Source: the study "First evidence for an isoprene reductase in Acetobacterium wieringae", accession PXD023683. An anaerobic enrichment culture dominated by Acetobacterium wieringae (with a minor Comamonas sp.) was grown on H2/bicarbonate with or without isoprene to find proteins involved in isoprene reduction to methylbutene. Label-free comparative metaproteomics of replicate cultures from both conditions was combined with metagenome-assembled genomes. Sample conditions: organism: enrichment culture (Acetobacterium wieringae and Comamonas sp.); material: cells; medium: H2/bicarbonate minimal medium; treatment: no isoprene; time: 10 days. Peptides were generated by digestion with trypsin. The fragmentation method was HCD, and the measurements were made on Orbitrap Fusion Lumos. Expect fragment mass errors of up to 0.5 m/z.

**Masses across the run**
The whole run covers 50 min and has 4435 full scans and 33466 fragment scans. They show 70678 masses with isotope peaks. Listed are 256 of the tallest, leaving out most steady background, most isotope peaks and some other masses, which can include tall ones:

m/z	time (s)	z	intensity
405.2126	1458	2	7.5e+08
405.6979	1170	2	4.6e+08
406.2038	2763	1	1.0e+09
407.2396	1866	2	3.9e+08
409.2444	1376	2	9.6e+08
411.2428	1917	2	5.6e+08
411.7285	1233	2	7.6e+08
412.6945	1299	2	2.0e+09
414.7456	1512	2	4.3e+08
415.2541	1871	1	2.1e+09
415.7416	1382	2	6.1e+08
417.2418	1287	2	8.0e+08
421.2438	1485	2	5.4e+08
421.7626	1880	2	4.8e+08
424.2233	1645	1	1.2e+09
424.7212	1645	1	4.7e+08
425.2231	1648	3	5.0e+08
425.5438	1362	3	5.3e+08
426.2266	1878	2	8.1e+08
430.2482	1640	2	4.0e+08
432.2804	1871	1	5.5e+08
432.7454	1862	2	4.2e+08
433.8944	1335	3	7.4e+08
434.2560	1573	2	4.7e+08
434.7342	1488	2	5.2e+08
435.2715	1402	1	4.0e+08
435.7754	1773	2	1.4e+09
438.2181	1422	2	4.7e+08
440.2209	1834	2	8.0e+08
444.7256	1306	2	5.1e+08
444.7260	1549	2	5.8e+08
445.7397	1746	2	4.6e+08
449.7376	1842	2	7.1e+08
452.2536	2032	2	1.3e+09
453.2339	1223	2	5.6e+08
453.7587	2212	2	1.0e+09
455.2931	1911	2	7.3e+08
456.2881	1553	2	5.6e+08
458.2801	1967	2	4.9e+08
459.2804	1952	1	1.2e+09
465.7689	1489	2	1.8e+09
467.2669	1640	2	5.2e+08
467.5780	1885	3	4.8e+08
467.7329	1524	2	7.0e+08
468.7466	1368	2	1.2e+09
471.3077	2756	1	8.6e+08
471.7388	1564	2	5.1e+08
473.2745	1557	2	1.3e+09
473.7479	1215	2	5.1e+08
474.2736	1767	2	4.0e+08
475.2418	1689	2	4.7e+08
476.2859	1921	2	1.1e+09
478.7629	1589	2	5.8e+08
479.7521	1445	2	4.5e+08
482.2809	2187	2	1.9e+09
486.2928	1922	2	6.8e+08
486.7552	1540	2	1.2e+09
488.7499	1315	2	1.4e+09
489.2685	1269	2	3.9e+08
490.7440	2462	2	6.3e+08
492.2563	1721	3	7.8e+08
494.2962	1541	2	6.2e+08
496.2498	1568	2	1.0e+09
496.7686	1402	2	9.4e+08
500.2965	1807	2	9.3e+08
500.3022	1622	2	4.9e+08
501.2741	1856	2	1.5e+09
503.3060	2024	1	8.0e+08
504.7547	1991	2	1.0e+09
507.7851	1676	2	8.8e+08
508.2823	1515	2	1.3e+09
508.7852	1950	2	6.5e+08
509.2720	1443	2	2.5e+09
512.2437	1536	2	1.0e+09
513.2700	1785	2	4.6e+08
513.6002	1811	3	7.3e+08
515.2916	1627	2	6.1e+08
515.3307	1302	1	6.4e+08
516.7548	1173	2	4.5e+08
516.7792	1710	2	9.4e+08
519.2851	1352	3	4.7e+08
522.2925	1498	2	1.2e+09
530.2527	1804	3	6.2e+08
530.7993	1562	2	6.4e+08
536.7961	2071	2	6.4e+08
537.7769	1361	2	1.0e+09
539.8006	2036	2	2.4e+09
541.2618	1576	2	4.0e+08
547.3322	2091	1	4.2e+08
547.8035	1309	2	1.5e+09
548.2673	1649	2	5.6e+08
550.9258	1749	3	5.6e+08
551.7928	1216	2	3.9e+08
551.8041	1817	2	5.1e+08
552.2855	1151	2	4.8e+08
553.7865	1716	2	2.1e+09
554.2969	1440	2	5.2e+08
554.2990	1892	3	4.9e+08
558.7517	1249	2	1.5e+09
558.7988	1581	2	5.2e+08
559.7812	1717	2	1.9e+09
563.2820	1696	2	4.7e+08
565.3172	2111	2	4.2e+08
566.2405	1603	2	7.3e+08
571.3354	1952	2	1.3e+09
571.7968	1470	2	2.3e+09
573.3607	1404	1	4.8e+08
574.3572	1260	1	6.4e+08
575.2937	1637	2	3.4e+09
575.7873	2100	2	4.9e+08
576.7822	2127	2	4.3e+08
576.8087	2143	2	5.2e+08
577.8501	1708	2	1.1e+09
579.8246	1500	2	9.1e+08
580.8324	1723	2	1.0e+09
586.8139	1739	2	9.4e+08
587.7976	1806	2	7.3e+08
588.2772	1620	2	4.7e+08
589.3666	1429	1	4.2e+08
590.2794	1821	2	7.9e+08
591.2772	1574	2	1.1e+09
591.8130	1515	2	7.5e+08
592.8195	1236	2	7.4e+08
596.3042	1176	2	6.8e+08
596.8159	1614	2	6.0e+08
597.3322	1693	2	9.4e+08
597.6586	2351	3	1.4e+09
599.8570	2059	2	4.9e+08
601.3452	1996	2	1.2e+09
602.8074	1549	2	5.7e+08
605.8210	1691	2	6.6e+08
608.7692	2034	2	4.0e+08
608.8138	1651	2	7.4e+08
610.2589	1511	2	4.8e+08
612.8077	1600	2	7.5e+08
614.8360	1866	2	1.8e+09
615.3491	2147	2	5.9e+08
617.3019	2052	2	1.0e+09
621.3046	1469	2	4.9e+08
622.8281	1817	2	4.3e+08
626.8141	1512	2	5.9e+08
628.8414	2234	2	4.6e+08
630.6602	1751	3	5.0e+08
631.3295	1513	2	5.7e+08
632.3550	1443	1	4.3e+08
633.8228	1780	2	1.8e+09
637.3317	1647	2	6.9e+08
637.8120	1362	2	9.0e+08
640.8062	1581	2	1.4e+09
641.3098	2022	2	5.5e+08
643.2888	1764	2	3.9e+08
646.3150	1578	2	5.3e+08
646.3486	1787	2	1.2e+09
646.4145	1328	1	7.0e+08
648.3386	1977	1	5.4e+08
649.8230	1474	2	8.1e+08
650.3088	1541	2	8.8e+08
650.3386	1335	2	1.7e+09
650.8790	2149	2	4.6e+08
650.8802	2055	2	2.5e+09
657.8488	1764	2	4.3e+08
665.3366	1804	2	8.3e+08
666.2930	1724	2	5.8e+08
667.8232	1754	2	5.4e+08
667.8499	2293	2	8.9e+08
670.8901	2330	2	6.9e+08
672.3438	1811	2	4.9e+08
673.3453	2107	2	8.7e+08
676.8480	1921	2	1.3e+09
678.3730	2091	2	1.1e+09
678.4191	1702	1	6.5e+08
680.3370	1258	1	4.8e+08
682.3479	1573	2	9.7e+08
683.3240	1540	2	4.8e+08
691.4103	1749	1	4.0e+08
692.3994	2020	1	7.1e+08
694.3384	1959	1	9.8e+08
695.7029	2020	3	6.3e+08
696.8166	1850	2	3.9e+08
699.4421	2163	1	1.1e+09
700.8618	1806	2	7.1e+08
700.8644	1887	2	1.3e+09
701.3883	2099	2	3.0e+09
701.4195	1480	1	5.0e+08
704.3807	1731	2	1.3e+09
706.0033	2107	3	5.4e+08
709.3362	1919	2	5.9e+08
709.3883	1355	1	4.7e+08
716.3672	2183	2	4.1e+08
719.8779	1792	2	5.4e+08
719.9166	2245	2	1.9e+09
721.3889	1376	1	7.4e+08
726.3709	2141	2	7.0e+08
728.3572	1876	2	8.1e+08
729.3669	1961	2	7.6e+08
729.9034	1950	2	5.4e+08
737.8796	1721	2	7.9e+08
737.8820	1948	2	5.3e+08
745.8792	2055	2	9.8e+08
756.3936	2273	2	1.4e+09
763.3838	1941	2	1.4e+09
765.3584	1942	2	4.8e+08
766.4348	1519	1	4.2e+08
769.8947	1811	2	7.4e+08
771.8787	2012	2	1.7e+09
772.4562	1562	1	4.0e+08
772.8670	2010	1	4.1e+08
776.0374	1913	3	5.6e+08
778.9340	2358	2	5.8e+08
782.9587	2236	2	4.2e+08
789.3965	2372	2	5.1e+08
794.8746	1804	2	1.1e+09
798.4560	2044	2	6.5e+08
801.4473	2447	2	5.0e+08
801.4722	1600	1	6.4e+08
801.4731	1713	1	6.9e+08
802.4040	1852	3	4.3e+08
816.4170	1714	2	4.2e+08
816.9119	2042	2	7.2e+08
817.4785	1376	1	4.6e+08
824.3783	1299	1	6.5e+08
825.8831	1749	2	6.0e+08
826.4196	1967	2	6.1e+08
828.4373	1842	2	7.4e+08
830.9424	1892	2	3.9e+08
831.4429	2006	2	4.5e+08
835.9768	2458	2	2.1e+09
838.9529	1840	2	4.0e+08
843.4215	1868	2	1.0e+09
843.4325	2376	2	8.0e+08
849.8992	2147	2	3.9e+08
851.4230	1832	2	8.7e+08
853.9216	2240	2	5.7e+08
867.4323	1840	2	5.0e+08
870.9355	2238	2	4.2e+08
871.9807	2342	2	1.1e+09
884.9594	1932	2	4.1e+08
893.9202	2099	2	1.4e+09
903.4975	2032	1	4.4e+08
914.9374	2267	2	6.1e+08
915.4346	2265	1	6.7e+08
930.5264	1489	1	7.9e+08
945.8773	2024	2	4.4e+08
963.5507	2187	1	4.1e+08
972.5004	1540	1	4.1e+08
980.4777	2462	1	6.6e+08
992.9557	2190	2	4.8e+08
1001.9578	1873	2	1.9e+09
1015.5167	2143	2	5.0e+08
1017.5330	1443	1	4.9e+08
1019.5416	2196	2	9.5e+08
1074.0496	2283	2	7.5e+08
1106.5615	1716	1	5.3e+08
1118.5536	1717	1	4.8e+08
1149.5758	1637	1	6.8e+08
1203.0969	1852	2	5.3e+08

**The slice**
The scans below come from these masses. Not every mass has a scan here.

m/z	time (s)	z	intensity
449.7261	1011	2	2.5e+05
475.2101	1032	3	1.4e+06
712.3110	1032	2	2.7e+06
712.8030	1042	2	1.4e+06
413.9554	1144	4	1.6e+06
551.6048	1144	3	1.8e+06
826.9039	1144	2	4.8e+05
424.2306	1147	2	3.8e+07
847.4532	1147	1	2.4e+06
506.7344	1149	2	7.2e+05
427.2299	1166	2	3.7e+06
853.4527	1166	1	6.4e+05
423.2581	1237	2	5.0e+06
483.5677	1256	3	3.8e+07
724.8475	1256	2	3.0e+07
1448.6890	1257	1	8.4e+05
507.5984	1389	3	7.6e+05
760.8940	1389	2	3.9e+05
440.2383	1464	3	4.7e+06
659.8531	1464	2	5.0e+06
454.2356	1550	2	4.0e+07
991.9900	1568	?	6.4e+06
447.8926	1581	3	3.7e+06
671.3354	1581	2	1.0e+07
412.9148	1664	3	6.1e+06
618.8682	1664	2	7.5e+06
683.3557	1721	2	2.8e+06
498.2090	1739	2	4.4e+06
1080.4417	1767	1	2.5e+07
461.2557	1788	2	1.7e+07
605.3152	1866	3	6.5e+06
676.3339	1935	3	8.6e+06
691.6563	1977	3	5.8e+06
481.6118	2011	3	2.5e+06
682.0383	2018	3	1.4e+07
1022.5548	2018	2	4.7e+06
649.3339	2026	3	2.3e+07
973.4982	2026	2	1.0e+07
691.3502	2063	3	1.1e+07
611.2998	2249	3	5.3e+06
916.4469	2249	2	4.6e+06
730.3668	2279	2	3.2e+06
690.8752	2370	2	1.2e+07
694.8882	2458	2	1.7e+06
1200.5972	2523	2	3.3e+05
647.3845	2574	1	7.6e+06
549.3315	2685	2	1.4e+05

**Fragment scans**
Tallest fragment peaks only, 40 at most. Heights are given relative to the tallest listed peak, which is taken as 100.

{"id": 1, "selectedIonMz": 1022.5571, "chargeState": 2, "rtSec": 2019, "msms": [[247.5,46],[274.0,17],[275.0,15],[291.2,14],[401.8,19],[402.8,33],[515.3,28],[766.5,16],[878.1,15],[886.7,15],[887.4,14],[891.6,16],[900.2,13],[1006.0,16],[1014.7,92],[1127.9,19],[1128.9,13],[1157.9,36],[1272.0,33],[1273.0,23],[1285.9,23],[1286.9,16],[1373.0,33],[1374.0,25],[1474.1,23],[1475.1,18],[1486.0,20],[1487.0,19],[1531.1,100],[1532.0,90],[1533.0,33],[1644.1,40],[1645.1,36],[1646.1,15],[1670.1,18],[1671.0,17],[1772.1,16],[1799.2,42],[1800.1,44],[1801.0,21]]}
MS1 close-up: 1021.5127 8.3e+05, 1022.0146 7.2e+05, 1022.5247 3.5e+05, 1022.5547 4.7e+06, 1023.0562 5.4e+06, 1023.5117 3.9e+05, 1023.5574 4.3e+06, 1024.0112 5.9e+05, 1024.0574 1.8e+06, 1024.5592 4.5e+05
Best match: SGQQLGTTGSGLRLEALEVK - 0.99
Explained peaks: 886.7 (y17^2); 900.2 (b18^2); 1127.9 (y10); 1128.9 (y10+i); 1272.0 (y12); 1273.0 (y12+i); 1373.0 (y13); 1374.0 (y13+i); 1474.1 (y14); 1475.1 (y14+i); 1486.0 (b15); 1487.0 (b15+i); 1531.1 (y15); 1532.0 (y15+i); 1644.1 (y16); 1645.1 (y16+i); 1670.1 (b17); 1671.0 (b17+i); 1772.1 (y17); 1799.2 (b18); 1800.1 (b18+i)

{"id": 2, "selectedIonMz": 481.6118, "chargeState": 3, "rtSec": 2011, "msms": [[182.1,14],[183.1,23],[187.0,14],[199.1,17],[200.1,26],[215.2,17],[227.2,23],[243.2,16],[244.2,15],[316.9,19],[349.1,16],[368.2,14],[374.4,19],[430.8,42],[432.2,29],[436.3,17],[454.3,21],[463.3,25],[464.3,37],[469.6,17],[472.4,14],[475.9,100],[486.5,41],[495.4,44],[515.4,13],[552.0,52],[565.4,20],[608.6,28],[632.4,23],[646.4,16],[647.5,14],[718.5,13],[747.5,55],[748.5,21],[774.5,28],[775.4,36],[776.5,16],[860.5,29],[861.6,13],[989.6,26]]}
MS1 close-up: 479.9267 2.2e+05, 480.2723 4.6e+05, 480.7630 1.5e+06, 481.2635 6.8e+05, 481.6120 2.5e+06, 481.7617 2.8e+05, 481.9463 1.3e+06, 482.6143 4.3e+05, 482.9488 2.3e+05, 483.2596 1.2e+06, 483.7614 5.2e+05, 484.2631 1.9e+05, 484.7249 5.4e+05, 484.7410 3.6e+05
Best match: QVLLEIDSLKER - 0.99
Explained peaks: 200.1 (a2); 316.9 (y5^2); 374.4 (y6^2); 430.8 (y7^2); 432.2 (y3); 436.3 (b4-18); 454.3 (b4); 475.9 (precursor-18^3); 486.5 (y8-18^2); 495.4 (y8^2); 552.0 (y9^2); 565.4 (b5-18); 608.6 (y10^2); 632.4 (y5); 747.5 (y6); 748.5 (y6+i); 860.5 (y7); 861.6 (y7+i); 989.6 (y8)

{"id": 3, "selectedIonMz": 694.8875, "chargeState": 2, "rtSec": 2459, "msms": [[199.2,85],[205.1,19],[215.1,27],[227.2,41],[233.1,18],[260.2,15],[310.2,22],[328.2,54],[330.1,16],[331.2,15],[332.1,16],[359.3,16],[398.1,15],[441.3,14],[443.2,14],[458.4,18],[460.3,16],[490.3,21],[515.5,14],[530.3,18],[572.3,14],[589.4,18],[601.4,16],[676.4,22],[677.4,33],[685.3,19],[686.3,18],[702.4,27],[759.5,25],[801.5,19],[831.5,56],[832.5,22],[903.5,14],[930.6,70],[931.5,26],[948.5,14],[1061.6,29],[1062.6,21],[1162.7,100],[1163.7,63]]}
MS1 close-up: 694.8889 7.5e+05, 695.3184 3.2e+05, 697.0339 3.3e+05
Best match: LITMVELEEAIK - 0.99
Explained peaks: 199.2 (a2); 227.2 (b2); 260.2 (y2); 310.2 (b3-18); 328.2 (b3); 441.3 (b4-18); 443.2 (y4-17); 460.3 (y4); 530.3 (a5); 572.3 (y5-17); 589.4 (y5); 702.4 (y6); 831.5 (y7); 832.5 (y7+i); 930.6 (y8); 931.5 (y8+i); 1061.6 (y9); 1062.6 (y9+i); 1162.7 (y10); 1163.7 (y10+i)

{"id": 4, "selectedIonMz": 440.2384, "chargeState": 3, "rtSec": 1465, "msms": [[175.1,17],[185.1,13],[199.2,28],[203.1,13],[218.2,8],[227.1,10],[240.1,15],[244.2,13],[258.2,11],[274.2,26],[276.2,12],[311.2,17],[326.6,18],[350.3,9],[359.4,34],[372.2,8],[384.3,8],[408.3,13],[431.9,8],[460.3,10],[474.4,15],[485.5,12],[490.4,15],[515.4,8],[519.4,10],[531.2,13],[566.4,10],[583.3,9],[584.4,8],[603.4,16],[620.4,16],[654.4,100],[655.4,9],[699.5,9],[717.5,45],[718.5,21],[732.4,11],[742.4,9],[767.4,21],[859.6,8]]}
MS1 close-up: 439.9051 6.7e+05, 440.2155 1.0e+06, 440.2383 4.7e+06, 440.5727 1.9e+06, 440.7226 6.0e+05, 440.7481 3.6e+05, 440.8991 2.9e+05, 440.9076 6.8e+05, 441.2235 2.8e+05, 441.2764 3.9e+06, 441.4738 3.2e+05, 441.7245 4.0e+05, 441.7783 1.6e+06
Best match: TTEQAAPTFKPK - 0.99
Explained peaks: 175.1 (a2); 185.1 (b2-18); 203.1 (b2); 227.1 (y2-17); 240.1 (y6^3); 244.2 (y2); 350.3 (b7^2 or y6-18^2); 359.4 (y6^2); 372.2 (y3); 460.3 (b4); 474.4 (b9^2); 519.4 (y4); 531.2 (b5); 603.4 (y5-17); 620.4 (y5); 699.5 (b7 or y6-18); 717.5 (y6); 718.5 (y6+i); 859.6 (y8)

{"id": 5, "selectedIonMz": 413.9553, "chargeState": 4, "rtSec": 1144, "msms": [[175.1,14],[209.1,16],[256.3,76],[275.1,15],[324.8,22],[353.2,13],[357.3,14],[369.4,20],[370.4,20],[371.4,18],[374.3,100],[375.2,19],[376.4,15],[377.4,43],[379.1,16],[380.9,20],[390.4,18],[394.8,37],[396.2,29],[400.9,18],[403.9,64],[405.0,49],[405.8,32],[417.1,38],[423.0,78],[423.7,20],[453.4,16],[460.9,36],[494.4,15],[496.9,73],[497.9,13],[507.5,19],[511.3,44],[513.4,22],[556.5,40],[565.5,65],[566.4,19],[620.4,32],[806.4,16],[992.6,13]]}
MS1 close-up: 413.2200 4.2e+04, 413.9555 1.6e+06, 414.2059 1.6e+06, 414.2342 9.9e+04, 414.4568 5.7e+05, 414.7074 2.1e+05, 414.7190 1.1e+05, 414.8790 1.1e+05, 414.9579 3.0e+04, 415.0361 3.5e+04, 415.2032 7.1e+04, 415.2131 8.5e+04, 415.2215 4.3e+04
Best match: DGTIHHSVTGHHGAAR - 0.99
Explained peaks: 175.1 (y1); 324.8 (y6^2); 353.2 (y7^2); 374.3 (y4); 375.2 (y4+i); 377.4 (y11^3); 403.9 (y8^2); 423.0 (y12^3); 453.4 (y9^2); 460.9 (y13^3); 494.4 (b10-18^2 or y14^3); 496.9 (y10^2); 511.3 (y5); 513.4 (y15^3); 565.5 (y11^2); 806.4 (y8); 992.6 (y10)

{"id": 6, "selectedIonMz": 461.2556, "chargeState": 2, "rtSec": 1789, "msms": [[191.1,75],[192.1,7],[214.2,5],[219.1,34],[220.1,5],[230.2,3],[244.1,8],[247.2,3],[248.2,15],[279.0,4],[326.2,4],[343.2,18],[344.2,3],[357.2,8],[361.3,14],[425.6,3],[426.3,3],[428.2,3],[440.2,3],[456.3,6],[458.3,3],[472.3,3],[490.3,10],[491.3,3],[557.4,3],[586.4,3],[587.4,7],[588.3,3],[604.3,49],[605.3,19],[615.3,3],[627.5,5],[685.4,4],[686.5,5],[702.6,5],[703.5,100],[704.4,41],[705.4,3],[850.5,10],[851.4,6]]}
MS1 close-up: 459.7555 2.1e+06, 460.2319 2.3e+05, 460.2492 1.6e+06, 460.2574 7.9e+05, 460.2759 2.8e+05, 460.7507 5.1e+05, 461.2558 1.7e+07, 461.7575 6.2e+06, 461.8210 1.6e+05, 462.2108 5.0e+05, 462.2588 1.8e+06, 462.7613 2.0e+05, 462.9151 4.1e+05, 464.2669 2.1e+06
Best match: AFVNELTK - 0.99
Explained peaks: 191.1 (a2); 219.1 (b2); 230.2 (y2-18); 248.2 (y2); 343.2 (y3-18 or y6-18^2); 361.3 (y3); 472.3 (y4-18); 490.3 (y4); 491.3 (y4+i); 586.4 (y5-18); 587.4 (y5-17); 588.3 (y5-17+i); 604.3 (y5); 605.3 (y5+i); 685.4 (y6-18); 686.5 (y6-17); 703.5 (y6); 704.4 (y6+i); 850.5 (y7); 851.4 (y7+i)

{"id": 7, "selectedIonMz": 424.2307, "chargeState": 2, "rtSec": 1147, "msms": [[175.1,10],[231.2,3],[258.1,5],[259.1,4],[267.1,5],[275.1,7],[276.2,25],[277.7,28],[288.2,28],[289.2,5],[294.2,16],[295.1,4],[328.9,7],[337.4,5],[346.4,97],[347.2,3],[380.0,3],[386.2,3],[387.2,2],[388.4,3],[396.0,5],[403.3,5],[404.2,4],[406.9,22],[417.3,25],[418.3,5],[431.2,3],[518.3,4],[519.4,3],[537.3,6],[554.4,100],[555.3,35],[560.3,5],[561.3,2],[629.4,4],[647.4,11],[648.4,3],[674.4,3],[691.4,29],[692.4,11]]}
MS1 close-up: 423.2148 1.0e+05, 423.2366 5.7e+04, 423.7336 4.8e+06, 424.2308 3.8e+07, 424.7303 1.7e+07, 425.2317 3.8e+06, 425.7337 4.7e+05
Best match: GVHHELR - 0.99
Explained peaks: 175.1 (y1); 276.2 (b3-18); 277.7 (y4^2); 288.2 (y2); 294.2 (b3); 346.4 (y5^2); 403.3 (a4); 417.3 (y3); 418.3 (y3+i); 431.2 (b4); 537.3 (y4-17); 554.4 (y4); 555.3 (y4+i); 560.3 (b5); 561.3 (b5+i); 674.4 (y5-17); 691.4 (y5); 692.4 (y5+i)

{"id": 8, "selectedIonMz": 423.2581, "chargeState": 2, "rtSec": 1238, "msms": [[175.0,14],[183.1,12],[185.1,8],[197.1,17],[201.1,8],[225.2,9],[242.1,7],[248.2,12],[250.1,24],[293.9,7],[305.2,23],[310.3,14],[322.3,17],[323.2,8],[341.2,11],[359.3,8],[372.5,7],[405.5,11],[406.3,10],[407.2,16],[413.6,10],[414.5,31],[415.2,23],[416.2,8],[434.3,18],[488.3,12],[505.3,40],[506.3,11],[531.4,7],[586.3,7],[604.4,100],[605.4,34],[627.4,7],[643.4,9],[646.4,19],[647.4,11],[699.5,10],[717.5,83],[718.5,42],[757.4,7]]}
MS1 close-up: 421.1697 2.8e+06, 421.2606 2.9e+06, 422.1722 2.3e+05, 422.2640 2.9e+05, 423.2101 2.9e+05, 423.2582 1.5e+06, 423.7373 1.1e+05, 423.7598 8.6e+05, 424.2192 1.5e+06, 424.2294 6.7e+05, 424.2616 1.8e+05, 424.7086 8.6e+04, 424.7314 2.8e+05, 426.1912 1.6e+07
Best match: KLVAEGTK - 0.99
Explained peaks: 225.2 (b2-17); 242.1 (b2); 248.2 (y2); 293.9 (y6-18^2); 305.2 (y3); 341.2 (b3); 359.3 (y7^2); 414.5 (precursor-18^2); 434.3 (y4); 488.3 (y5-17); 505.3 (y5); 506.3 (y5+i); 586.3 (y6-18); 604.4 (y6); 605.4 (y6+i); 699.5 (b7); 717.5 (y7); 718.5 (y7+i)

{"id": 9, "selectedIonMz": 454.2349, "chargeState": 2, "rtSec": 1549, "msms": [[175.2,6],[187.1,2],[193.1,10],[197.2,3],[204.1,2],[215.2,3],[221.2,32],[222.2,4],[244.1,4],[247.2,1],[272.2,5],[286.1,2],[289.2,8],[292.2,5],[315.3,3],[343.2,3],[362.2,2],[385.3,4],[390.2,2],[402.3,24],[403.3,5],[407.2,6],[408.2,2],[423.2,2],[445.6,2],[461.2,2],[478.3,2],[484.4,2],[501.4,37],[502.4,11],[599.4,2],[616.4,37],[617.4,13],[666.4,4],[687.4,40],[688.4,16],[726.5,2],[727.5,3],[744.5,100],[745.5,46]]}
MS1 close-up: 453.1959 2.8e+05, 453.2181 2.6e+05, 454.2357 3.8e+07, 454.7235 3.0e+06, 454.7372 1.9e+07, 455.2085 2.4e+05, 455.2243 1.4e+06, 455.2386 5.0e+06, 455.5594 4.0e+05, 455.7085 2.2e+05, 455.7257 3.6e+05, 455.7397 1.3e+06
Best match: YGADVINR - 0.99
Explained peaks: 175.2 (y1); 193.1 (a2); 221.2 (b2); 272.2 (y2-17); 289.2 (y2); 292.2 (b3); 385.3 (y3-17); 402.3 (y3); 403.3 (y3+i); 407.2 (b4); 408.2 (b4+i); 478.3 (a5); 501.4 (y4); 502.4 (y4+i); 599.4 (y5-17); 616.4 (y5); 617.4 (y5+i); 687.4 (y6); 688.4 (y6+i); 726.5 (y7-18); 727.5 (y7-17); 744.5 (y7); 745.5 (y7+i)

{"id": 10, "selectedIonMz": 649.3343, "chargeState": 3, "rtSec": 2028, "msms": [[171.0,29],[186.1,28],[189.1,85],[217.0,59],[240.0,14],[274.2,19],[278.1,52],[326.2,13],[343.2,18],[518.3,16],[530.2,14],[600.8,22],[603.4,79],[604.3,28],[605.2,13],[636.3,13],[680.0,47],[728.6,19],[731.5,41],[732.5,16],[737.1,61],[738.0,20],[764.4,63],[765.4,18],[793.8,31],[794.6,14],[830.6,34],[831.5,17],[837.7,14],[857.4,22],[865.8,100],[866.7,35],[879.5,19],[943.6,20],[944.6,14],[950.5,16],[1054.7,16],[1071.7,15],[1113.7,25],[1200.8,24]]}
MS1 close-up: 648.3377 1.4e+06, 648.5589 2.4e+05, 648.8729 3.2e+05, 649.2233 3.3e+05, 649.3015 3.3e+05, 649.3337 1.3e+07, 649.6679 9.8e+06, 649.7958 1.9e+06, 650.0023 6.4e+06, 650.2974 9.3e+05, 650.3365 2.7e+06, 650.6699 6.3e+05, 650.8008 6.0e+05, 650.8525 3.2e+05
Best match: SEGSLNSAEQLVKPLDMK - 0.99
Explained peaks: 189.1 (a2); 217.0 (b2); 274.2 (b3); 278.1 (y2); 343.2 (b4-18); 600.8 (y10^2); 603.4 (y5); 604.3 (y5+i); 636.3 (y11^2); 680.0 (y12^2); 731.5 (y6); 732.5 (y6+i); 737.1 (y13^2); 793.8 (y14^2); 830.6 (y7); 831.5 (y7+i); 857.4 (b9-18); 865.8 (y16^2); 943.6 (y8); 944.6 (y8+i); 1054.7 (y9-17); 1071.7 (y9); 1200.8 (y10)

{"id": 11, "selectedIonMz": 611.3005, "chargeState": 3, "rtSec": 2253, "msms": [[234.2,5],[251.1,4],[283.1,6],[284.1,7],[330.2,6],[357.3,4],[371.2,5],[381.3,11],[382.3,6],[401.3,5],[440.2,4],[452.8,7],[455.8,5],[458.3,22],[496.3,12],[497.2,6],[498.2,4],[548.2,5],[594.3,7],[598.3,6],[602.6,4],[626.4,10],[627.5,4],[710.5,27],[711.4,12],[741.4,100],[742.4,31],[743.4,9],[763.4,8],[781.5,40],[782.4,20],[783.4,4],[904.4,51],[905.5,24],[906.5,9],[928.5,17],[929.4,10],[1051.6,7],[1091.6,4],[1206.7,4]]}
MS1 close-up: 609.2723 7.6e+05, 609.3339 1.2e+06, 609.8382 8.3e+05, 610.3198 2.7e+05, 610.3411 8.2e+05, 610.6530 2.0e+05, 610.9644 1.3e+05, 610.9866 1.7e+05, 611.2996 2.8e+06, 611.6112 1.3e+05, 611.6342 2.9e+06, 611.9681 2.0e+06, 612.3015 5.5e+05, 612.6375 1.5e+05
Best match: RAETPADYFATLDFSK - 0.99
Explained peaks: 234.2 (y2); 357.3 (b3); 371.2 (b7^2); 381.3 (y3); 440.2 (b4-18); 452.8 (b8^2); 455.8 (y8-18^2); 458.3 (b4); 496.3 (y4); 626.4 (b6); 627.5 (b6+i); 710.5 (y6); 711.4 (y6+i); 741.4 (b7); 742.4 (b7+i); 763.4 (y7-18); 781.5 (y7); 782.4 (y7+i); 904.4 (b8); 905.5 (b8+i); 928.5 (y8); 929.4 (y8+i); 1051.6 (b9); 1091.6 (y9); 1206.7 (y10)

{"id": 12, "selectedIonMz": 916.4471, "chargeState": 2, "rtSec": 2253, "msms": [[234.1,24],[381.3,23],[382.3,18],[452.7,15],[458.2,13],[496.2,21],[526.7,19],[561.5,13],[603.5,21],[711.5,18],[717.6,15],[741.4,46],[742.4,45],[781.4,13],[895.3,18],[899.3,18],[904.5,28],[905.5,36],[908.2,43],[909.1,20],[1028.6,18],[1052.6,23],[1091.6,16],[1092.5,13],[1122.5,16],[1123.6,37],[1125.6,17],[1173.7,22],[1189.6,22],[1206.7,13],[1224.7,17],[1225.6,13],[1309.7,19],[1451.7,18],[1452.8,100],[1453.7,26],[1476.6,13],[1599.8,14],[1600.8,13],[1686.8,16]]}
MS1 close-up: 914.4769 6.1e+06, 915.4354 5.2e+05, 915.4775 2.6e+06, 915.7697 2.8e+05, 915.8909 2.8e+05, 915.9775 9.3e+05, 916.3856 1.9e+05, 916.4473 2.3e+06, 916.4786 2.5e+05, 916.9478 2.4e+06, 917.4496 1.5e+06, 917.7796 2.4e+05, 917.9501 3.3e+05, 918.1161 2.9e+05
Same neutral mass as scan 11, at another charge and at about the same time. Recurring here: scan 11's b8, b8^2, y2, y3, y4, y7, y9 and y10.
Best match: RAETPADYFATLDFSK - 0.99
Explained peaks: 234.1 (y2); 381.3 (y3); 452.7 (b8^2); 458.2 (b4); 496.2 (y4); 741.4 (b7); 781.4 (y7); 904.5 (b8); 1091.6 (y9); 1092.5 (y9+i); 1122.5 (b10); 1189.6 (y10-17); 1206.7 (y10); 1451.7 (b13)

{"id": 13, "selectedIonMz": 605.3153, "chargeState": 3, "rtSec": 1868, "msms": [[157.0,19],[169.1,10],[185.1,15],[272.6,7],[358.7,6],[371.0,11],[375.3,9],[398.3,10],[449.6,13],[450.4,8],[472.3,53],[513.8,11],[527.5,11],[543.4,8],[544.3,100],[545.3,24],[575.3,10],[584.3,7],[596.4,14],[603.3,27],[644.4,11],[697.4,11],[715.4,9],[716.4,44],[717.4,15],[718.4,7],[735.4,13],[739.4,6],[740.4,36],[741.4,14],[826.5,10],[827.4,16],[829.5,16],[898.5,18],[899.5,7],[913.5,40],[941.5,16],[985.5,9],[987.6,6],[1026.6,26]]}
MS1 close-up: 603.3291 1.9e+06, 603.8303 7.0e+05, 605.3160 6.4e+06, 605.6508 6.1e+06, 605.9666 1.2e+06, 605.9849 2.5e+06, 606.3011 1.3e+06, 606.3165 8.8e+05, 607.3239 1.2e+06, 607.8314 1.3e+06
Best match: KEDMVIISASPVPGNEK - 0.90
Explained peaks: 272.6 (y5^2); 358.7 (b6^2); 371.0 (y7^2); 449.6 (y9^2 or b8-18^2); 544.3 (y5); 545.3 (y5+i); 575.3 (a5); 603.3 (b5); 716.4 (b6); 717.4 (b6+i); 740.4 (y7); 741.4 (y7+i); 827.4 (y8); 829.5 (b7); 898.5 (y9); 985.5 (y10); 987.6 (b9)

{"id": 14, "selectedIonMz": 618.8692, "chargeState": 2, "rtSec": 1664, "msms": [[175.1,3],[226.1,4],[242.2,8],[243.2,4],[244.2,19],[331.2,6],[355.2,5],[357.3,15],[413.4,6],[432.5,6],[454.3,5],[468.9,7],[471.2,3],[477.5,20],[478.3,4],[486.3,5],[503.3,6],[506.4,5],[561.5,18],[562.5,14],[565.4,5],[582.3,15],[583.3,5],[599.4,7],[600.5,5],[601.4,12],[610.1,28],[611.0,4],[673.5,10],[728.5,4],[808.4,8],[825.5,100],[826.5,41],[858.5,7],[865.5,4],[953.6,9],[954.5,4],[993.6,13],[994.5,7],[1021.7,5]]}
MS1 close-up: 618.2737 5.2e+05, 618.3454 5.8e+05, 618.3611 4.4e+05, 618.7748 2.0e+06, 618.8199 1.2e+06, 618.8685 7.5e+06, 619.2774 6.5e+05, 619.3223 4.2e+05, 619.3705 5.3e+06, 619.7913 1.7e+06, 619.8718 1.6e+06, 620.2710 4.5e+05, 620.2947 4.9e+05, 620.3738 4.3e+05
Best match: LGLKPELNQPK - 0.99
Explained peaks: 226.1 (y2-18); 244.2 (y2); 355.2 (y3-17); 413.4 (y7^2); 477.5 (y8^2); 486.3 (y4); 582.3 (y5-17); 583.3 (y5-17+i); 599.4 (y5); 610.1 (precursor-18^2); 728.5 (y6); 808.4 (y7-17); 825.5 (y7); 826.5 (y7+i); 865.5 (b8); 953.6 (y8); 954.5 (y8+i); 993.6 (b9); 994.5 (b9+i)

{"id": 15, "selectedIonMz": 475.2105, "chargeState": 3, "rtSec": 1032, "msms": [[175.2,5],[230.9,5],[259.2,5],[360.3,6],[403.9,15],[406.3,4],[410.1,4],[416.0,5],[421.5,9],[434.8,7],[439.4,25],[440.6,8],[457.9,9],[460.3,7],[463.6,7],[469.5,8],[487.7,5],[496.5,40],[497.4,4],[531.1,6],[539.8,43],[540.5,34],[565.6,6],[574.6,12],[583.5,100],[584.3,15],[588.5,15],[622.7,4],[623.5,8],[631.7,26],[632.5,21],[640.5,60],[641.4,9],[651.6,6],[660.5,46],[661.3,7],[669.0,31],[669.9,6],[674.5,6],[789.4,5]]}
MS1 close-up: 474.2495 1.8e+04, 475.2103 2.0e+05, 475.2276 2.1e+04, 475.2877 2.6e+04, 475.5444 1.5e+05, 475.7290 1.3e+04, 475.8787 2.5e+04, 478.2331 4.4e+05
Best match: SGNSSNASSGDRER - 0.99
Explained peaks: 175.2 (y1); 259.2 (b3); 403.9 (y7^2); 439.4 (y8^2); 460.3 (y3); 496.5 (y9^2); 539.8 (y10^2); 574.6 (y11-18^2 or y11-17^2); 583.5 (y11^2); 631.7 (y12-17^2 or y12-18^2); 632.5 (y5); 640.5 (y12^2); 669.0 (y13^2)

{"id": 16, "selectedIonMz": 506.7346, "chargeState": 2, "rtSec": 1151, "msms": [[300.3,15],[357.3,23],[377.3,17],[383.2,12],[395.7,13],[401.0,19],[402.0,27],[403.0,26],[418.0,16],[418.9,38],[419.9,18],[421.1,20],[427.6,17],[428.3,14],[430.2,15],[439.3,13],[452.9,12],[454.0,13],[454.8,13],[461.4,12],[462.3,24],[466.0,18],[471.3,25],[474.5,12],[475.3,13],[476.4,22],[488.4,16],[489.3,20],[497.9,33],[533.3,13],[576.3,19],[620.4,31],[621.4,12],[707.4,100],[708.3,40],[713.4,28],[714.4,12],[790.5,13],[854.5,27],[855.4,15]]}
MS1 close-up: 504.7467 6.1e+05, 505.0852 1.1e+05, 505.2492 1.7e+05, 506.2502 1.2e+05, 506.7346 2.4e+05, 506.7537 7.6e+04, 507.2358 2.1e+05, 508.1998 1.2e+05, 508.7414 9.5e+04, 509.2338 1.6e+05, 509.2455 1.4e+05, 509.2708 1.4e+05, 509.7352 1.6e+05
Best match: ASM(+15.99)SSGVTEK - 0.99
Explained peaks: 377.3 (y3); 418.9 (y8-18^2); 462.3 (b5-18); 471.3 (y9^2); 476.4 (y4); 497.9 (precursor-18^2); 533.3 (y5); 620.4 (y6); 621.4 (y6+i); 707.4 (y7); 708.3 (y7+i); 854.5 (y8); 855.4 (y8+i)

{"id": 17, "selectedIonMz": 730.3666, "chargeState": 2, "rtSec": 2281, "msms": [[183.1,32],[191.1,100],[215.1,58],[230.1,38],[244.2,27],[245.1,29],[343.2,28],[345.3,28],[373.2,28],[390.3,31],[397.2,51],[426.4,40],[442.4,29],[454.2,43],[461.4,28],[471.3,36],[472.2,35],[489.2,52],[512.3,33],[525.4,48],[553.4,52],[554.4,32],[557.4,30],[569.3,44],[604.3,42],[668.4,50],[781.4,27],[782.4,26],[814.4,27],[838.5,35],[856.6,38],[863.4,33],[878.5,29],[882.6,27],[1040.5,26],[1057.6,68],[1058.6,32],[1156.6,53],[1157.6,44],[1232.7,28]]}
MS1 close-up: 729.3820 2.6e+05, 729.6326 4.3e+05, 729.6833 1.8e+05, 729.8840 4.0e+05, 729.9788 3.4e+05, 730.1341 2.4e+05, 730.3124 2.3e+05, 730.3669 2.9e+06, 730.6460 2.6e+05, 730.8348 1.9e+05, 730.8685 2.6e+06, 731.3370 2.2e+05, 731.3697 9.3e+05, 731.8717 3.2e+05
Best match: STSNVDPLADGVLTA - 0.99
Explained peaks: 191.1 (y2); 373.2 (b4-17); 390.3 (b4); 442.4 (y5-18); 461.4 (a5); 471.3 (b5-18); 489.2 (b5); 557.4 (y6-18); 604.3 (b6); 814.4 (b8); 856.6 (y9); 1040.5 (b11-17); 1057.6 (b11); 1058.6 (b11+i); 1156.6 (b12); 1157.6 (b12+i)

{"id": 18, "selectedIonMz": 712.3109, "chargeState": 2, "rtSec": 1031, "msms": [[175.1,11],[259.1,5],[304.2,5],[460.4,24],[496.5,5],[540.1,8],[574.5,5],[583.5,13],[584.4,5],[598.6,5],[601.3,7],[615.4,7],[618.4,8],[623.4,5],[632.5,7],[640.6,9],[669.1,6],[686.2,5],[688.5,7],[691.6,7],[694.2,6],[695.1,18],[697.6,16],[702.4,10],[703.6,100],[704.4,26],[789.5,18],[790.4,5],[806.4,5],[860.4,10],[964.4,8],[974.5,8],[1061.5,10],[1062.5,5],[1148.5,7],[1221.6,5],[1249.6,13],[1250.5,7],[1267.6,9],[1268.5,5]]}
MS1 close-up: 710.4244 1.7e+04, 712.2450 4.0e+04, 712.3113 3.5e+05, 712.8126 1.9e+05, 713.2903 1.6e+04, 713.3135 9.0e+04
The same neutral mass as scan 15, at another charge and at about the same time. Recurring here: that scan's y1, y3, y5, y9^2, y10^2, y11^2, y12^2 and y13^2.
Best match: SGNSSNASSGDRER - 0.99
Explained peaks: 175.1 (y1); 259.1 (b3); 304.2 (y2); 460.4 (y3); 496.5 (y9^2); 540.1 (y10^2); 574.5 (y11-18^2); 583.5 (y11^2); 601.3 (b7-17); 615.4 (y5-17); 618.4 (b7); 632.5 (y5); 640.6 (y12^2); 669.1 (y13^2); 702.4 (y6-17); 703.6 (precursor-18^2); 789.5 (y7-17); 790.4 (y7-17+i); 806.4 (y7); 860.4 (y8-17); 964.4 (b11); 974.5 (y9-17); 1061.5 (y10-17); 1062.5 (y10-17+i); 1148.5 (y11-17); 1221.6 (a13); 1249.6 (b13); 1250.5 (b13+i)

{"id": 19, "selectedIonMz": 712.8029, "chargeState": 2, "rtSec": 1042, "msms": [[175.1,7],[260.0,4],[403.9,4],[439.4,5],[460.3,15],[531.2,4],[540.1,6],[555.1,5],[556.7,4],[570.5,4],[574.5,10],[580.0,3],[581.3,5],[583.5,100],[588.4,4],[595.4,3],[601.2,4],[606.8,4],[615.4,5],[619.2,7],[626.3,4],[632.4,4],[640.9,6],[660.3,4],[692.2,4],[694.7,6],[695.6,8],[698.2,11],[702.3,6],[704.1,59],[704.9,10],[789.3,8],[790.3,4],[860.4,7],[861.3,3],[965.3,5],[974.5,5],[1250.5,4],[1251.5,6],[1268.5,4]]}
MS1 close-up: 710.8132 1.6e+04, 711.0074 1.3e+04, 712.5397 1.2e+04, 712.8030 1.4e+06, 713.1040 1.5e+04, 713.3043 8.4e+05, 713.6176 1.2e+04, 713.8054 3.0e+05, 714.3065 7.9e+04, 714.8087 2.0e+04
Relative to scan 15, this peptide measures about 0.98 Da heavier. Recurring here: that scan's y1, y3, y5, y7^2, y8^2, y11^2 and y12^2.
Best match: SGN(+0.98)SSNASSGDRER - 0.98
Explained peaks: 175.1 (y1); 260.0 (b3); 403.9 (y7^2); 439.4 (y8^2); 460.3 (y3); 531.2 (b6-17); 574.5 (y11-18^2); 583.5 (y11^2); 601.2 (b7-18); 615.4 (y5-17); 619.2 (b7); 632.4 (y5); 640.9 (y12^2); 660.3 (y13-18^2); 702.3 (y6-17); 704.1 (precursor-18^2); 789.3 (y7-17); 790.3 (y7-17+i); 860.4 (y8-17); 861.3 (y8-17+i); 965.3 (b11); 974.5 (y9-17); 1250.5 (b13)

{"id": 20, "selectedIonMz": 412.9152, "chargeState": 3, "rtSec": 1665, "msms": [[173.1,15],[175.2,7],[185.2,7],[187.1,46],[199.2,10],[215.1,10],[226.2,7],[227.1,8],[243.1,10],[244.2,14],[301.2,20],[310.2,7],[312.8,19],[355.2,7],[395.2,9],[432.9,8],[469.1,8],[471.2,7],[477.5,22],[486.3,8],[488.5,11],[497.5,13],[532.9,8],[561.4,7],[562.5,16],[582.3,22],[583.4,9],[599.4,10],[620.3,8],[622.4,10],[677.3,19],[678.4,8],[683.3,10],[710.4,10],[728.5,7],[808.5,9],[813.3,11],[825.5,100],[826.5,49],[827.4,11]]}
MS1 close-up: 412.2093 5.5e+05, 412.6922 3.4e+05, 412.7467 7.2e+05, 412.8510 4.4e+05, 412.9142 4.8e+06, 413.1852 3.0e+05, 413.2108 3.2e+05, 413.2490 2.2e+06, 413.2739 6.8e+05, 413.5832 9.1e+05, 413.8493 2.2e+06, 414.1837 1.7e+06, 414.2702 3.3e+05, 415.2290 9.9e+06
The same neutral mass as scan 14, in a different charge state and at about the same time. Recurring here: that scan's y2, y4, y5, y6, y7 and y8^2.
Best match: LGLKPELNQPK - 0.99
Explained peaks: 187.1 (y3^2); 226.2 (y2-18); 227.1 (y2-17); 244.2 (y2); 355.2 (y3-17); 477.5 (y8^2); 486.3 (y4); 488.5 (b9-18^2); 497.5 (b9^2); 562.5 (y10^2); 599.4 (y5); 728.5 (y6); 808.5 (y7-17); 825.5 (y7); 826.5 (y7+i)

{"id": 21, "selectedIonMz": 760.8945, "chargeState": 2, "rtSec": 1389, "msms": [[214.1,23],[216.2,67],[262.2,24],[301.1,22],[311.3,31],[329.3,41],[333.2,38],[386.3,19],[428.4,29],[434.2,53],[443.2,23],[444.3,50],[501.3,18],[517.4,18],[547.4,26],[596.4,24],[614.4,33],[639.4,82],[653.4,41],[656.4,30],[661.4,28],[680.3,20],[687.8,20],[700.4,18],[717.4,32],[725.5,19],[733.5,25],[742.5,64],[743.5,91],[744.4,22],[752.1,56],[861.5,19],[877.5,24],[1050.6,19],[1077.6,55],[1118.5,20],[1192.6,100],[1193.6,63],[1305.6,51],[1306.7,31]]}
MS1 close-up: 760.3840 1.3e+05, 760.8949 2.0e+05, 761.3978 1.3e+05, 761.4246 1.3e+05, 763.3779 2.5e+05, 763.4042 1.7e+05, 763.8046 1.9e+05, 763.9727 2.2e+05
Best match: SKIN(+0.98)SEELTDKQK - 0.99
Explained peaks: 216.2 (b2); 301.1 (a3); 311.3 (b3-18); 329.3 (b3); 386.3 (y3-17); 444.3 (b4); 501.3 (y4-17); 653.4 (y11^2); 687.8 (b12^2); 717.4 (y12^2); 752.1 (precursor-18^2); 861.5 (y7); 1077.6 (y9); 1118.5 (b10); 1192.6 (y10); 1193.6 (y10+i); 1305.6 (y11); 1306.7 (y11+i)

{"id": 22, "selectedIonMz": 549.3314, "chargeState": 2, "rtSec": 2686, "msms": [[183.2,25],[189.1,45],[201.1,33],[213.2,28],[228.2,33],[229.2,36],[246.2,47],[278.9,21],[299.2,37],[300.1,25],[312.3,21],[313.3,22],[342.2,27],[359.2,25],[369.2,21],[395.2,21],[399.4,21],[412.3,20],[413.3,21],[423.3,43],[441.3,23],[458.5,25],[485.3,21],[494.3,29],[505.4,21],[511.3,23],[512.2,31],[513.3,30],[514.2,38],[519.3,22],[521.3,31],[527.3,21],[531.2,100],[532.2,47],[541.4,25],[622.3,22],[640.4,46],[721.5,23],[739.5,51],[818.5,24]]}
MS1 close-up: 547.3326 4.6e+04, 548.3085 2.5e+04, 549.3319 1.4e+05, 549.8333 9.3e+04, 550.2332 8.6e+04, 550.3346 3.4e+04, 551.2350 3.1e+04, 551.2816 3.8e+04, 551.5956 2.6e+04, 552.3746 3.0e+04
Best match: EVLVAQVLGGL - 0.99
Explained peaks: 189.1 (y2); 201.1 (a2); 228.2 (y3-18); 229.2 (b2); 246.2 (y3); 342.2 (b3); 359.2 (y4); 413.3 (a4); 423.3 (b4-18); 441.3 (b4); 458.5 (y5); 494.3 (b5-18); 512.2 (b5); 622.3 (b6-18); 640.4 (b6); 721.5 (b7-18); 739.5 (b7)

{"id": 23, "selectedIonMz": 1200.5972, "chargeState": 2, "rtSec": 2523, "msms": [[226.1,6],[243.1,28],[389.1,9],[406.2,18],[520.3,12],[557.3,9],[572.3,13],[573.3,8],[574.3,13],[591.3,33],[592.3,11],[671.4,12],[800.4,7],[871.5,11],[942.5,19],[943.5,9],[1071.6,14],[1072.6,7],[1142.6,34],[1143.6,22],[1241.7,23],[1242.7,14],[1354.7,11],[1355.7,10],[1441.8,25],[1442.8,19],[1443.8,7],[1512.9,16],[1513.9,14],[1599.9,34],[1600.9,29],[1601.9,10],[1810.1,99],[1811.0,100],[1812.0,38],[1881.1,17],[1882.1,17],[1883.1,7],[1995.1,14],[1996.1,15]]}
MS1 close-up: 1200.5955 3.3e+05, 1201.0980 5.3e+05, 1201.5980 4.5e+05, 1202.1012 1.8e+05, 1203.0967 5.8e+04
Best match: NQYNAPISASLVAEAAEVYYAR - 0.99
Explained peaks: 226.1 (b2-17); 243.1 (b2); 389.1 (b3-17); 406.2 (b3); 520.3 (b4); 572.3 (y4); 574.3 (b5-17); 591.3 (b5); 592.3 (b5+i); 671.4 (y5 or b6-17); 800.4 (y6); 871.5 (y7 or b8-17); 942.5 (y8 or b9-17); 1071.6 (y9); 1072.6 (y9+i); 1142.6 (y10); 1143.6 (y10+i); 1241.7 (y11); 1242.7 (y11+i); 1354.7 (y12); 1355.7 (y12+i); 1441.8 (y13); 1442.8 (y13+i); 1512.9 (y14); 1513.9 (y14+i); 1599.9 (y15); 1600.9 (b16); 1601.9 (b16+i); 1810.1 (y17); 1811.0 (y17+i); 1881.1 (y18); 1882.1 (y18+i); 1995.1 (y19); 1996.1 (y19+i)

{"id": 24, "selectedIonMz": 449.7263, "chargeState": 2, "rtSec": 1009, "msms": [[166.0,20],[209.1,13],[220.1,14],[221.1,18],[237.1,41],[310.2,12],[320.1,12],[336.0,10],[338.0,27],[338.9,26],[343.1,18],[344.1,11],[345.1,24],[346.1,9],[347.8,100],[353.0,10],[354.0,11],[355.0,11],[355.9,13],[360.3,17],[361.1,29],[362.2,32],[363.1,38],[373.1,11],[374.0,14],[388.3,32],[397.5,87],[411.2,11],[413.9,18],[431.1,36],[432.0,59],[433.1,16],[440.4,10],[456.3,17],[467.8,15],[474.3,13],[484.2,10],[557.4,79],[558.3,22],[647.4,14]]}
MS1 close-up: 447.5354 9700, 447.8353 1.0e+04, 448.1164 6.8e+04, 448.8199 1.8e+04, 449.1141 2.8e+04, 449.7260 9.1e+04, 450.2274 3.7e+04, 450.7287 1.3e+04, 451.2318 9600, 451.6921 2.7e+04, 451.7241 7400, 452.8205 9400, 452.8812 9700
Best match: no peptide assigned

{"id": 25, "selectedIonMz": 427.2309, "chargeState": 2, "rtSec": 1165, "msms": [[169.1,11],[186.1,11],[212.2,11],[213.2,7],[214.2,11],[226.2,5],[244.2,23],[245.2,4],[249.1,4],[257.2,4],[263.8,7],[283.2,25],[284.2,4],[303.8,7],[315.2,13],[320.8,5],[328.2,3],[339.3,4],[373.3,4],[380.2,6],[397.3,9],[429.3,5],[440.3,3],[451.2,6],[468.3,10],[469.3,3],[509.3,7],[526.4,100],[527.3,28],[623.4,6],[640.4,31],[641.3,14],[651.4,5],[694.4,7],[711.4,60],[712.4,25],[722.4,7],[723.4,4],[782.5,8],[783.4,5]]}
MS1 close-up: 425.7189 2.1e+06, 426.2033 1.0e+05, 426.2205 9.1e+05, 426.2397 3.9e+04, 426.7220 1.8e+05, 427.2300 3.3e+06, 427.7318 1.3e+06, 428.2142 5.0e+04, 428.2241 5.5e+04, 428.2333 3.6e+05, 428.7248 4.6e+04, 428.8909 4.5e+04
Best match: AAANPNAPK - 0.99
Explained peaks: 186.1 (a3); 214.2 (b3); 226.2 (y2-18); 244.2 (y2); 263.8 (y5^2); 315.2 (y3); 320.8 (y6^2); 328.2 (b4); 397.3 (a5); 429.3 (y4); 509.3 (y5-17); 526.4 (y5); 527.3 (y5+i); 623.4 (y6-17); 640.4 (y6); 641.3 (y6+i); 694.4 (y7-17); 711.4 (y7); 712.4 (y7+i); 782.5 (y8); 783.4 (y8+i)

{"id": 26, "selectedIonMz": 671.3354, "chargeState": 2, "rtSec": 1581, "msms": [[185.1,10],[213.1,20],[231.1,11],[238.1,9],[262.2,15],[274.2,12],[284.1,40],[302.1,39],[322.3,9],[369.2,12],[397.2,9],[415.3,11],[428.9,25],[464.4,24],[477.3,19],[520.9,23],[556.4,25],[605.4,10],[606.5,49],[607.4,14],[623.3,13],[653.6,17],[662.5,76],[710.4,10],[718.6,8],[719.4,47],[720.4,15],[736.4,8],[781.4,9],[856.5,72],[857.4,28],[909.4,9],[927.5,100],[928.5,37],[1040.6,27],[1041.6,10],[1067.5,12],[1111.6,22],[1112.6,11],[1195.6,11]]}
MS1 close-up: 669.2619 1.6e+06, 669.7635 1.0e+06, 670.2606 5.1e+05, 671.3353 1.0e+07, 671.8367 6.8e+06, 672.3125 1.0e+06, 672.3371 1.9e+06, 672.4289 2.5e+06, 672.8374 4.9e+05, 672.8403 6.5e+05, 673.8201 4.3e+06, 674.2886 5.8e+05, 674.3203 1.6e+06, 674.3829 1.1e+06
Best match: ETAIAHLENTDK - 0.99
Explained peaks: 213.1 (b2-18); 231.1 (b2); 262.2 (y2); 274.2 (a3); 284.1 (b3-18); 302.1 (b3); 397.2 (b4-18); 415.3 (b4); 428.9 (y7^2); 464.4 (y8^2); 477.3 (y4); 520.9 (y9^2); 556.4 (y10^2); 605.4 (b6-18); 606.5 (y5); 607.4 (y5+i); 623.3 (b6); 662.5 (precursor-18^2); 719.4 (y6); 720.4 (y6+i); 736.4 (b7); 856.5 (y7); 857.4 (y7+i); 909.4 (y8-18); 927.5 (y8); 928.5 (y8+i); 1040.6 (y9); 1041.6 (y9+i); 1111.6 (y10); 1112.6 (y10+i); 1195.6 (b11)

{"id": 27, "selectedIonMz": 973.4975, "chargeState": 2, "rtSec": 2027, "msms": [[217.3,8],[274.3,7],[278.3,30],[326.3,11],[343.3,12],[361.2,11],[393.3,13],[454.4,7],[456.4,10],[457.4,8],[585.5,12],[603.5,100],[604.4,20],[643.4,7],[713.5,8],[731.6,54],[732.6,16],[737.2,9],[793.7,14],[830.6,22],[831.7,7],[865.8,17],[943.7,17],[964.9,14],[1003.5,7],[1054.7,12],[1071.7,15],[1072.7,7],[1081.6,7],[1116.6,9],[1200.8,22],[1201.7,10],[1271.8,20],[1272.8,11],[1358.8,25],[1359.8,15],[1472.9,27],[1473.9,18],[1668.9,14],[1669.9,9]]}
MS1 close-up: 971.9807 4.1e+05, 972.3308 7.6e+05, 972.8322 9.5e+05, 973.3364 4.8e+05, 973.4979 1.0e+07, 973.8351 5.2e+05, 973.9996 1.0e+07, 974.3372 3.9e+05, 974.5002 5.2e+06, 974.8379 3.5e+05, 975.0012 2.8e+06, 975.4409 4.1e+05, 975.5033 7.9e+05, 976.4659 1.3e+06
Same neutral mass as scan 10, at another charge and at about the same time. Shared peaks include that scan's y6, y7, y8, y9, y10, y13^2, y14^2 and y16^2.
Best match: SEGSLNSAEQLVKPLDMK - 0.99
Explained peaks: 217.3 (b2); 274.3 (b3); 278.3 (y2); 343.3 (b4-18); 361.2 (b4); 393.3 (y3); 456.4 (b5-18); 585.5 (y5-18); 603.5 (y5); 604.4 (y5+i); 713.5 (y6-18); 731.6 (y6); 732.6 (y6+i); 737.2 (y13^2); 793.7 (y14^2); 830.6 (y7); 831.7 (y7+i); 865.8 (y16^2); 943.7 (y8); 964.9 (precursor-18^2); 1003.5 (b10); 1054.7 (y9-17); 1071.7 (y9); 1072.7 (y9+i); 1116.6 (b11); 1200.8 (y10); 1201.7 (y10+i); 1271.8 (y11); 1272.8 (y11+i); 1358.8 (y12); 1359.8 (y12+i); 1472.9 (y13); 1473.9 (y13+i); 1668.9 (b16); 1669.9 (b16+i)

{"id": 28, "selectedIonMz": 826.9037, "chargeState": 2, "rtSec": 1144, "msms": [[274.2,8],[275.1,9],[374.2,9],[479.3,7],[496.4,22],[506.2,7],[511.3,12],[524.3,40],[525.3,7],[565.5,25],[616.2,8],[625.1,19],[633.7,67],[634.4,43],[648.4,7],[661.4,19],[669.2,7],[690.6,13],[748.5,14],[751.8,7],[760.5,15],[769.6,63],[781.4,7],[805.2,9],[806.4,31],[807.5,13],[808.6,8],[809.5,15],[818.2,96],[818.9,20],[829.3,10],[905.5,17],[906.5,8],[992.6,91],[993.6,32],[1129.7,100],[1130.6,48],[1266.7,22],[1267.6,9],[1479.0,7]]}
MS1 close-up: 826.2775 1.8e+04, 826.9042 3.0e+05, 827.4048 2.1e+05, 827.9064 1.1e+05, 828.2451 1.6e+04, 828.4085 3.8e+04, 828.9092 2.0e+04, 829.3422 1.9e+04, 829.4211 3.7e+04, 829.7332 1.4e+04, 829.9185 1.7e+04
The same neutral mass as scan 5, at another charge and at about the same time. Shared peaks include scan 5's y4, y5, y8, y10 and y11^2.
Best match: DGTIHHSVTGHHGAAR - 0.99
Explained peaks: 274.2 (b3); 374.2 (y4); 496.4 (a5); 506.2 (b5-18); 511.3 (y5); 524.3 (b5); 525.3 (b5+i); 565.5 (y11^2); 625.1 (y12-18^2); 633.7 (y12^2); 648.4 (y6); 661.4 (b6); 669.2 (b13^2); 690.6 (y13^2); 748.5 (b7); 760.5 (y15-18^2); 769.6 (y15^2); 806.4 (y8); 807.5 (y8+i); 818.2 (precursor-18^2); 829.3 (b8-18); 905.5 (y9); 906.5 (y9+i); 992.6 (y10); 993.6 (y10+i); 1129.7 (y11); 1130.6 (y11+i); 1266.7 (y12); 1267.6 (y12+i)

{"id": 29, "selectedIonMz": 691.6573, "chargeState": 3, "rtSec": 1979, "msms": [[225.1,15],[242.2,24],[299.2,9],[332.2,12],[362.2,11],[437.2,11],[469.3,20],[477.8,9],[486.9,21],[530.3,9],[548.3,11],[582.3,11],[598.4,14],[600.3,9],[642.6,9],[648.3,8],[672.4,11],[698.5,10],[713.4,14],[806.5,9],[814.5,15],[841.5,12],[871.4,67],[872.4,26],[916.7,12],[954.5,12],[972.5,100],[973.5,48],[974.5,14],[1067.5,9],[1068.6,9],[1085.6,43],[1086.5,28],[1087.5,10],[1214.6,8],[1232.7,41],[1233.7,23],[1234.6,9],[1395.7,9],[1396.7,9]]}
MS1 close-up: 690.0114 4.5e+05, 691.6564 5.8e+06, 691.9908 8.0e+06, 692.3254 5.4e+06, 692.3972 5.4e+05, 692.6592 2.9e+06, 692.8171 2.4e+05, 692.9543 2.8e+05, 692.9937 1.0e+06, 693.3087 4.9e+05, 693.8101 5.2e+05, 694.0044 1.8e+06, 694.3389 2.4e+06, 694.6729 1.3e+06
Best match: LQGYDTYFLTGTDEHGQK - 0.99
Explained peaks: 225.1 (b2-17); 242.2 (b2); 299.2 (b3); 332.2 (y3); 469.3 (y4); 477.8 (y9-18^2); 486.9 (y9^2); 598.4 (y5); 698.5 (y12^2); 713.4 (y6); 806.5 (y14^2); 814.5 (y7); 841.5 (b7); 871.4 (y8); 872.4 (y8+i); 916.7 (y16^2); 954.5 (y9-18); 972.5 (y9); 973.5 (y9+i); 1085.6 (y10); 1086.5 (y10+i); 1214.6 (y11-18); 1232.7 (y11); 1233.7 (y11+i); 1395.7 (y12); 1396.7 (y12+i)

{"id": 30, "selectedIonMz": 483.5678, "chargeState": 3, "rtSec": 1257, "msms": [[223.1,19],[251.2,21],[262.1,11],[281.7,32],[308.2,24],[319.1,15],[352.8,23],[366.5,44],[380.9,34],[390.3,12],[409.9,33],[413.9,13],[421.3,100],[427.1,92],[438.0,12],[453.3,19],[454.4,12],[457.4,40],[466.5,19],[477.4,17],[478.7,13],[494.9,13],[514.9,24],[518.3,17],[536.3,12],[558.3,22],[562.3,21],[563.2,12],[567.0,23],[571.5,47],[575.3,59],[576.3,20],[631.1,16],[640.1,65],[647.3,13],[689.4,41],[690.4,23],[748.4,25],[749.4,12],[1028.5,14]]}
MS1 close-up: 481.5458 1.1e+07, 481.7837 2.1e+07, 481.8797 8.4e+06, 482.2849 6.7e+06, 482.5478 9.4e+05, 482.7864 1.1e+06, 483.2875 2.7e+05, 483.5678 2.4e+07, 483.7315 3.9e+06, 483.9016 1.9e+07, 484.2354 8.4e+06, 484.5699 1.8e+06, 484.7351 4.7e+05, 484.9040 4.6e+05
Best match: AVHLDSHNGGAAGDK - 0.99
Explained peaks: 262.1 (y2); 308.2 (b3); 319.1 (y3); 380.9 (b7^2); 390.3 (y4); 413.9 (y9^2); 421.3 (b4); 427.1 (y13^3); 438.0 (b8^2); 457.4 (y10^2); 466.5 (b9^2); 494.9 (b10^2); 514.9 (y11^2); 518.3 (y6); 536.3 (b5); 558.3 (y7-17); 571.5 (y12^2); 575.3 (y7); 576.3 (y7+i); 640.1 (y13^2); 689.4 (y8 or y14^2); 1028.5 (y11)

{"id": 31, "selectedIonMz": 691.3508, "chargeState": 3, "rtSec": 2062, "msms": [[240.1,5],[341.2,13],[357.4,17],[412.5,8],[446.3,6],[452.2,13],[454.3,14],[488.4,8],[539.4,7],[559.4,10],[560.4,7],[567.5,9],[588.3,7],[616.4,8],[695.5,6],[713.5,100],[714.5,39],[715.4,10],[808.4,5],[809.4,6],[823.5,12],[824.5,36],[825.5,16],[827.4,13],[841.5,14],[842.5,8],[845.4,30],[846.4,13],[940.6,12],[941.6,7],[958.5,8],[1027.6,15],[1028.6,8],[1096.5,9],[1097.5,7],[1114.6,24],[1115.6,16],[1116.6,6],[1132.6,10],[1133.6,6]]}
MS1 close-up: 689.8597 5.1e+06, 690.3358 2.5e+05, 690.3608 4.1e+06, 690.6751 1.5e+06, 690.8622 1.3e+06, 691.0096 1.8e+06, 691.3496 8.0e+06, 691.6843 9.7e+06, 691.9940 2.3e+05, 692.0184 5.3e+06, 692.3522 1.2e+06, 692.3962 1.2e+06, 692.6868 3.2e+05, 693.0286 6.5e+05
Best match: EKIEDDDLSSVQPQDLLK - 0.90
Explained peaks: 240.1 (b2-18); 357.4 (y6^2); 488.4 (y4); 695.5 (y6-18); 713.5 (y6); 714.5 (y6+i); 823.5 (y7-18); 824.5 (y7-17); 825.5 (y7-17+i); 827.4 (b7-18); 841.5 (y7); 845.4 (b7); 846.4 (b7+i); 940.6 (y8); 941.6 (y8+i); 958.5 (b8); 1027.6 (y9); 1028.6 (y9+i); 1114.6 (y10); 1115.6 (y10+i); 1132.6 (b10); 1133.6 (b10+i)

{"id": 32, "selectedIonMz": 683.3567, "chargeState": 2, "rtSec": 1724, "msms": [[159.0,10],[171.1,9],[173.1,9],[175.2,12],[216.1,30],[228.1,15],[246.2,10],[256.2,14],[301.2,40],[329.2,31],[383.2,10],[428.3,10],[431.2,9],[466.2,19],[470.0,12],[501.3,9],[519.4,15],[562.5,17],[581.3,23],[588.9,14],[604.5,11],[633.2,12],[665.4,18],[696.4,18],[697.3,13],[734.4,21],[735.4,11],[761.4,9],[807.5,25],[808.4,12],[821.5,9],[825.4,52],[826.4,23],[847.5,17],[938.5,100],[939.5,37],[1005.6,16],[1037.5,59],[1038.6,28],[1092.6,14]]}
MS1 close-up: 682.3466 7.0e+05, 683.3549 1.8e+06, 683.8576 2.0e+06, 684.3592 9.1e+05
Best match: ATTSGTITAMNAVK - 0.99
Explained peaks: 173.1 (b2); 228.1 (y2-18); 246.2 (a3 or y2); 256.2 (b3-18); 431.2 (y4); 501.3 (b6-18); 519.4 (b6); 562.5 (y5); 633.2 (y6); 734.4 (y7); 735.4 (y7+i); 847.5 (y8); 1005.6 (y10); 1092.6 (y11)

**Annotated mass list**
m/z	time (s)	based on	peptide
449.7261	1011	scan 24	no label
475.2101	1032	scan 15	SGNSSNASSGDRER
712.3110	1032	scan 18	SGNSSNASSGDRER
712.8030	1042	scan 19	SGN(+0.98)SSNASSGDRER
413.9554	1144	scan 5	DGTIHHSVTGHHGAAR
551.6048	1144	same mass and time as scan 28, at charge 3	DGTIHHSVTGHHGAAR
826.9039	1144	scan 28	DGTIHHSVTGHHGAAR
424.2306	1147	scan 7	GVHHELR
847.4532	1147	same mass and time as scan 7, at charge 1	GVHHELR
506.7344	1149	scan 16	ASM(+15.99)SSGVTEK
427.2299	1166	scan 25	AAANPNAPK
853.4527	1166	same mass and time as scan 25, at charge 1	AAANPNAPK
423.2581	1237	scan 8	KLVAEGTK
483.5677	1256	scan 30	AVHLDSHNGGAAGDK
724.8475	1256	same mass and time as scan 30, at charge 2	AVHLDSHNGGAAGDK
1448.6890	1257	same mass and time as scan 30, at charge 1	AVHLDSHNGGAAGDK
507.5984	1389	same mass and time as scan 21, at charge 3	SKIN(+0.98)SEELTDKQK
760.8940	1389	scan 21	SKIN(+0.98)SEELTDKQK
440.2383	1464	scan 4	TTEQAAPTFKPK
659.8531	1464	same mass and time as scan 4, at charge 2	TTEQAAPTFKPK
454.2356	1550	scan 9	YGADVINR
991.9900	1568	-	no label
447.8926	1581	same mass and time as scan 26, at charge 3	ETAIAHLENTDK
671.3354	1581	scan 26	ETAIAHLENTDK
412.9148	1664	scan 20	LGLKPELNQPK
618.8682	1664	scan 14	LGLKPELNQPK
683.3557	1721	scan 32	ATTSGTITAMNAVK
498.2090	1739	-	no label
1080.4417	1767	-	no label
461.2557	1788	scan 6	AFVNELTK
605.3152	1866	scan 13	KEDMVIISASPVPGNEK
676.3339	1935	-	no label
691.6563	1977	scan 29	LQGYDTYFLTGTDEHGQK
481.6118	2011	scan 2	QVLLEIDSLKER
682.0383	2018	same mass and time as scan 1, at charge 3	SGQQLGTTGSGLRLEALEVK
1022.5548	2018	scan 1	SGQQLGTTGSGLRLEALEVK
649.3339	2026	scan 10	SEGSLNSAEQLVKPLDMK
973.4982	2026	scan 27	SEGSLNSAEQLVKPLDMK
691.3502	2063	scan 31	EKIEDDDLSSVQPQDLLK
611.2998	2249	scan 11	RAETPADYFATLDFSK
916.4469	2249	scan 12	RAETPADYFATLDFSK
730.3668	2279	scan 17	STSNVDPLADGVLTA
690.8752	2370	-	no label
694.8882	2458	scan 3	LITMVELEEAIK
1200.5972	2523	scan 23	NQYNAPISASLVAEAAEVYYAR
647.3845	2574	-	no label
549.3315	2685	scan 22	EVLVAQVLGGL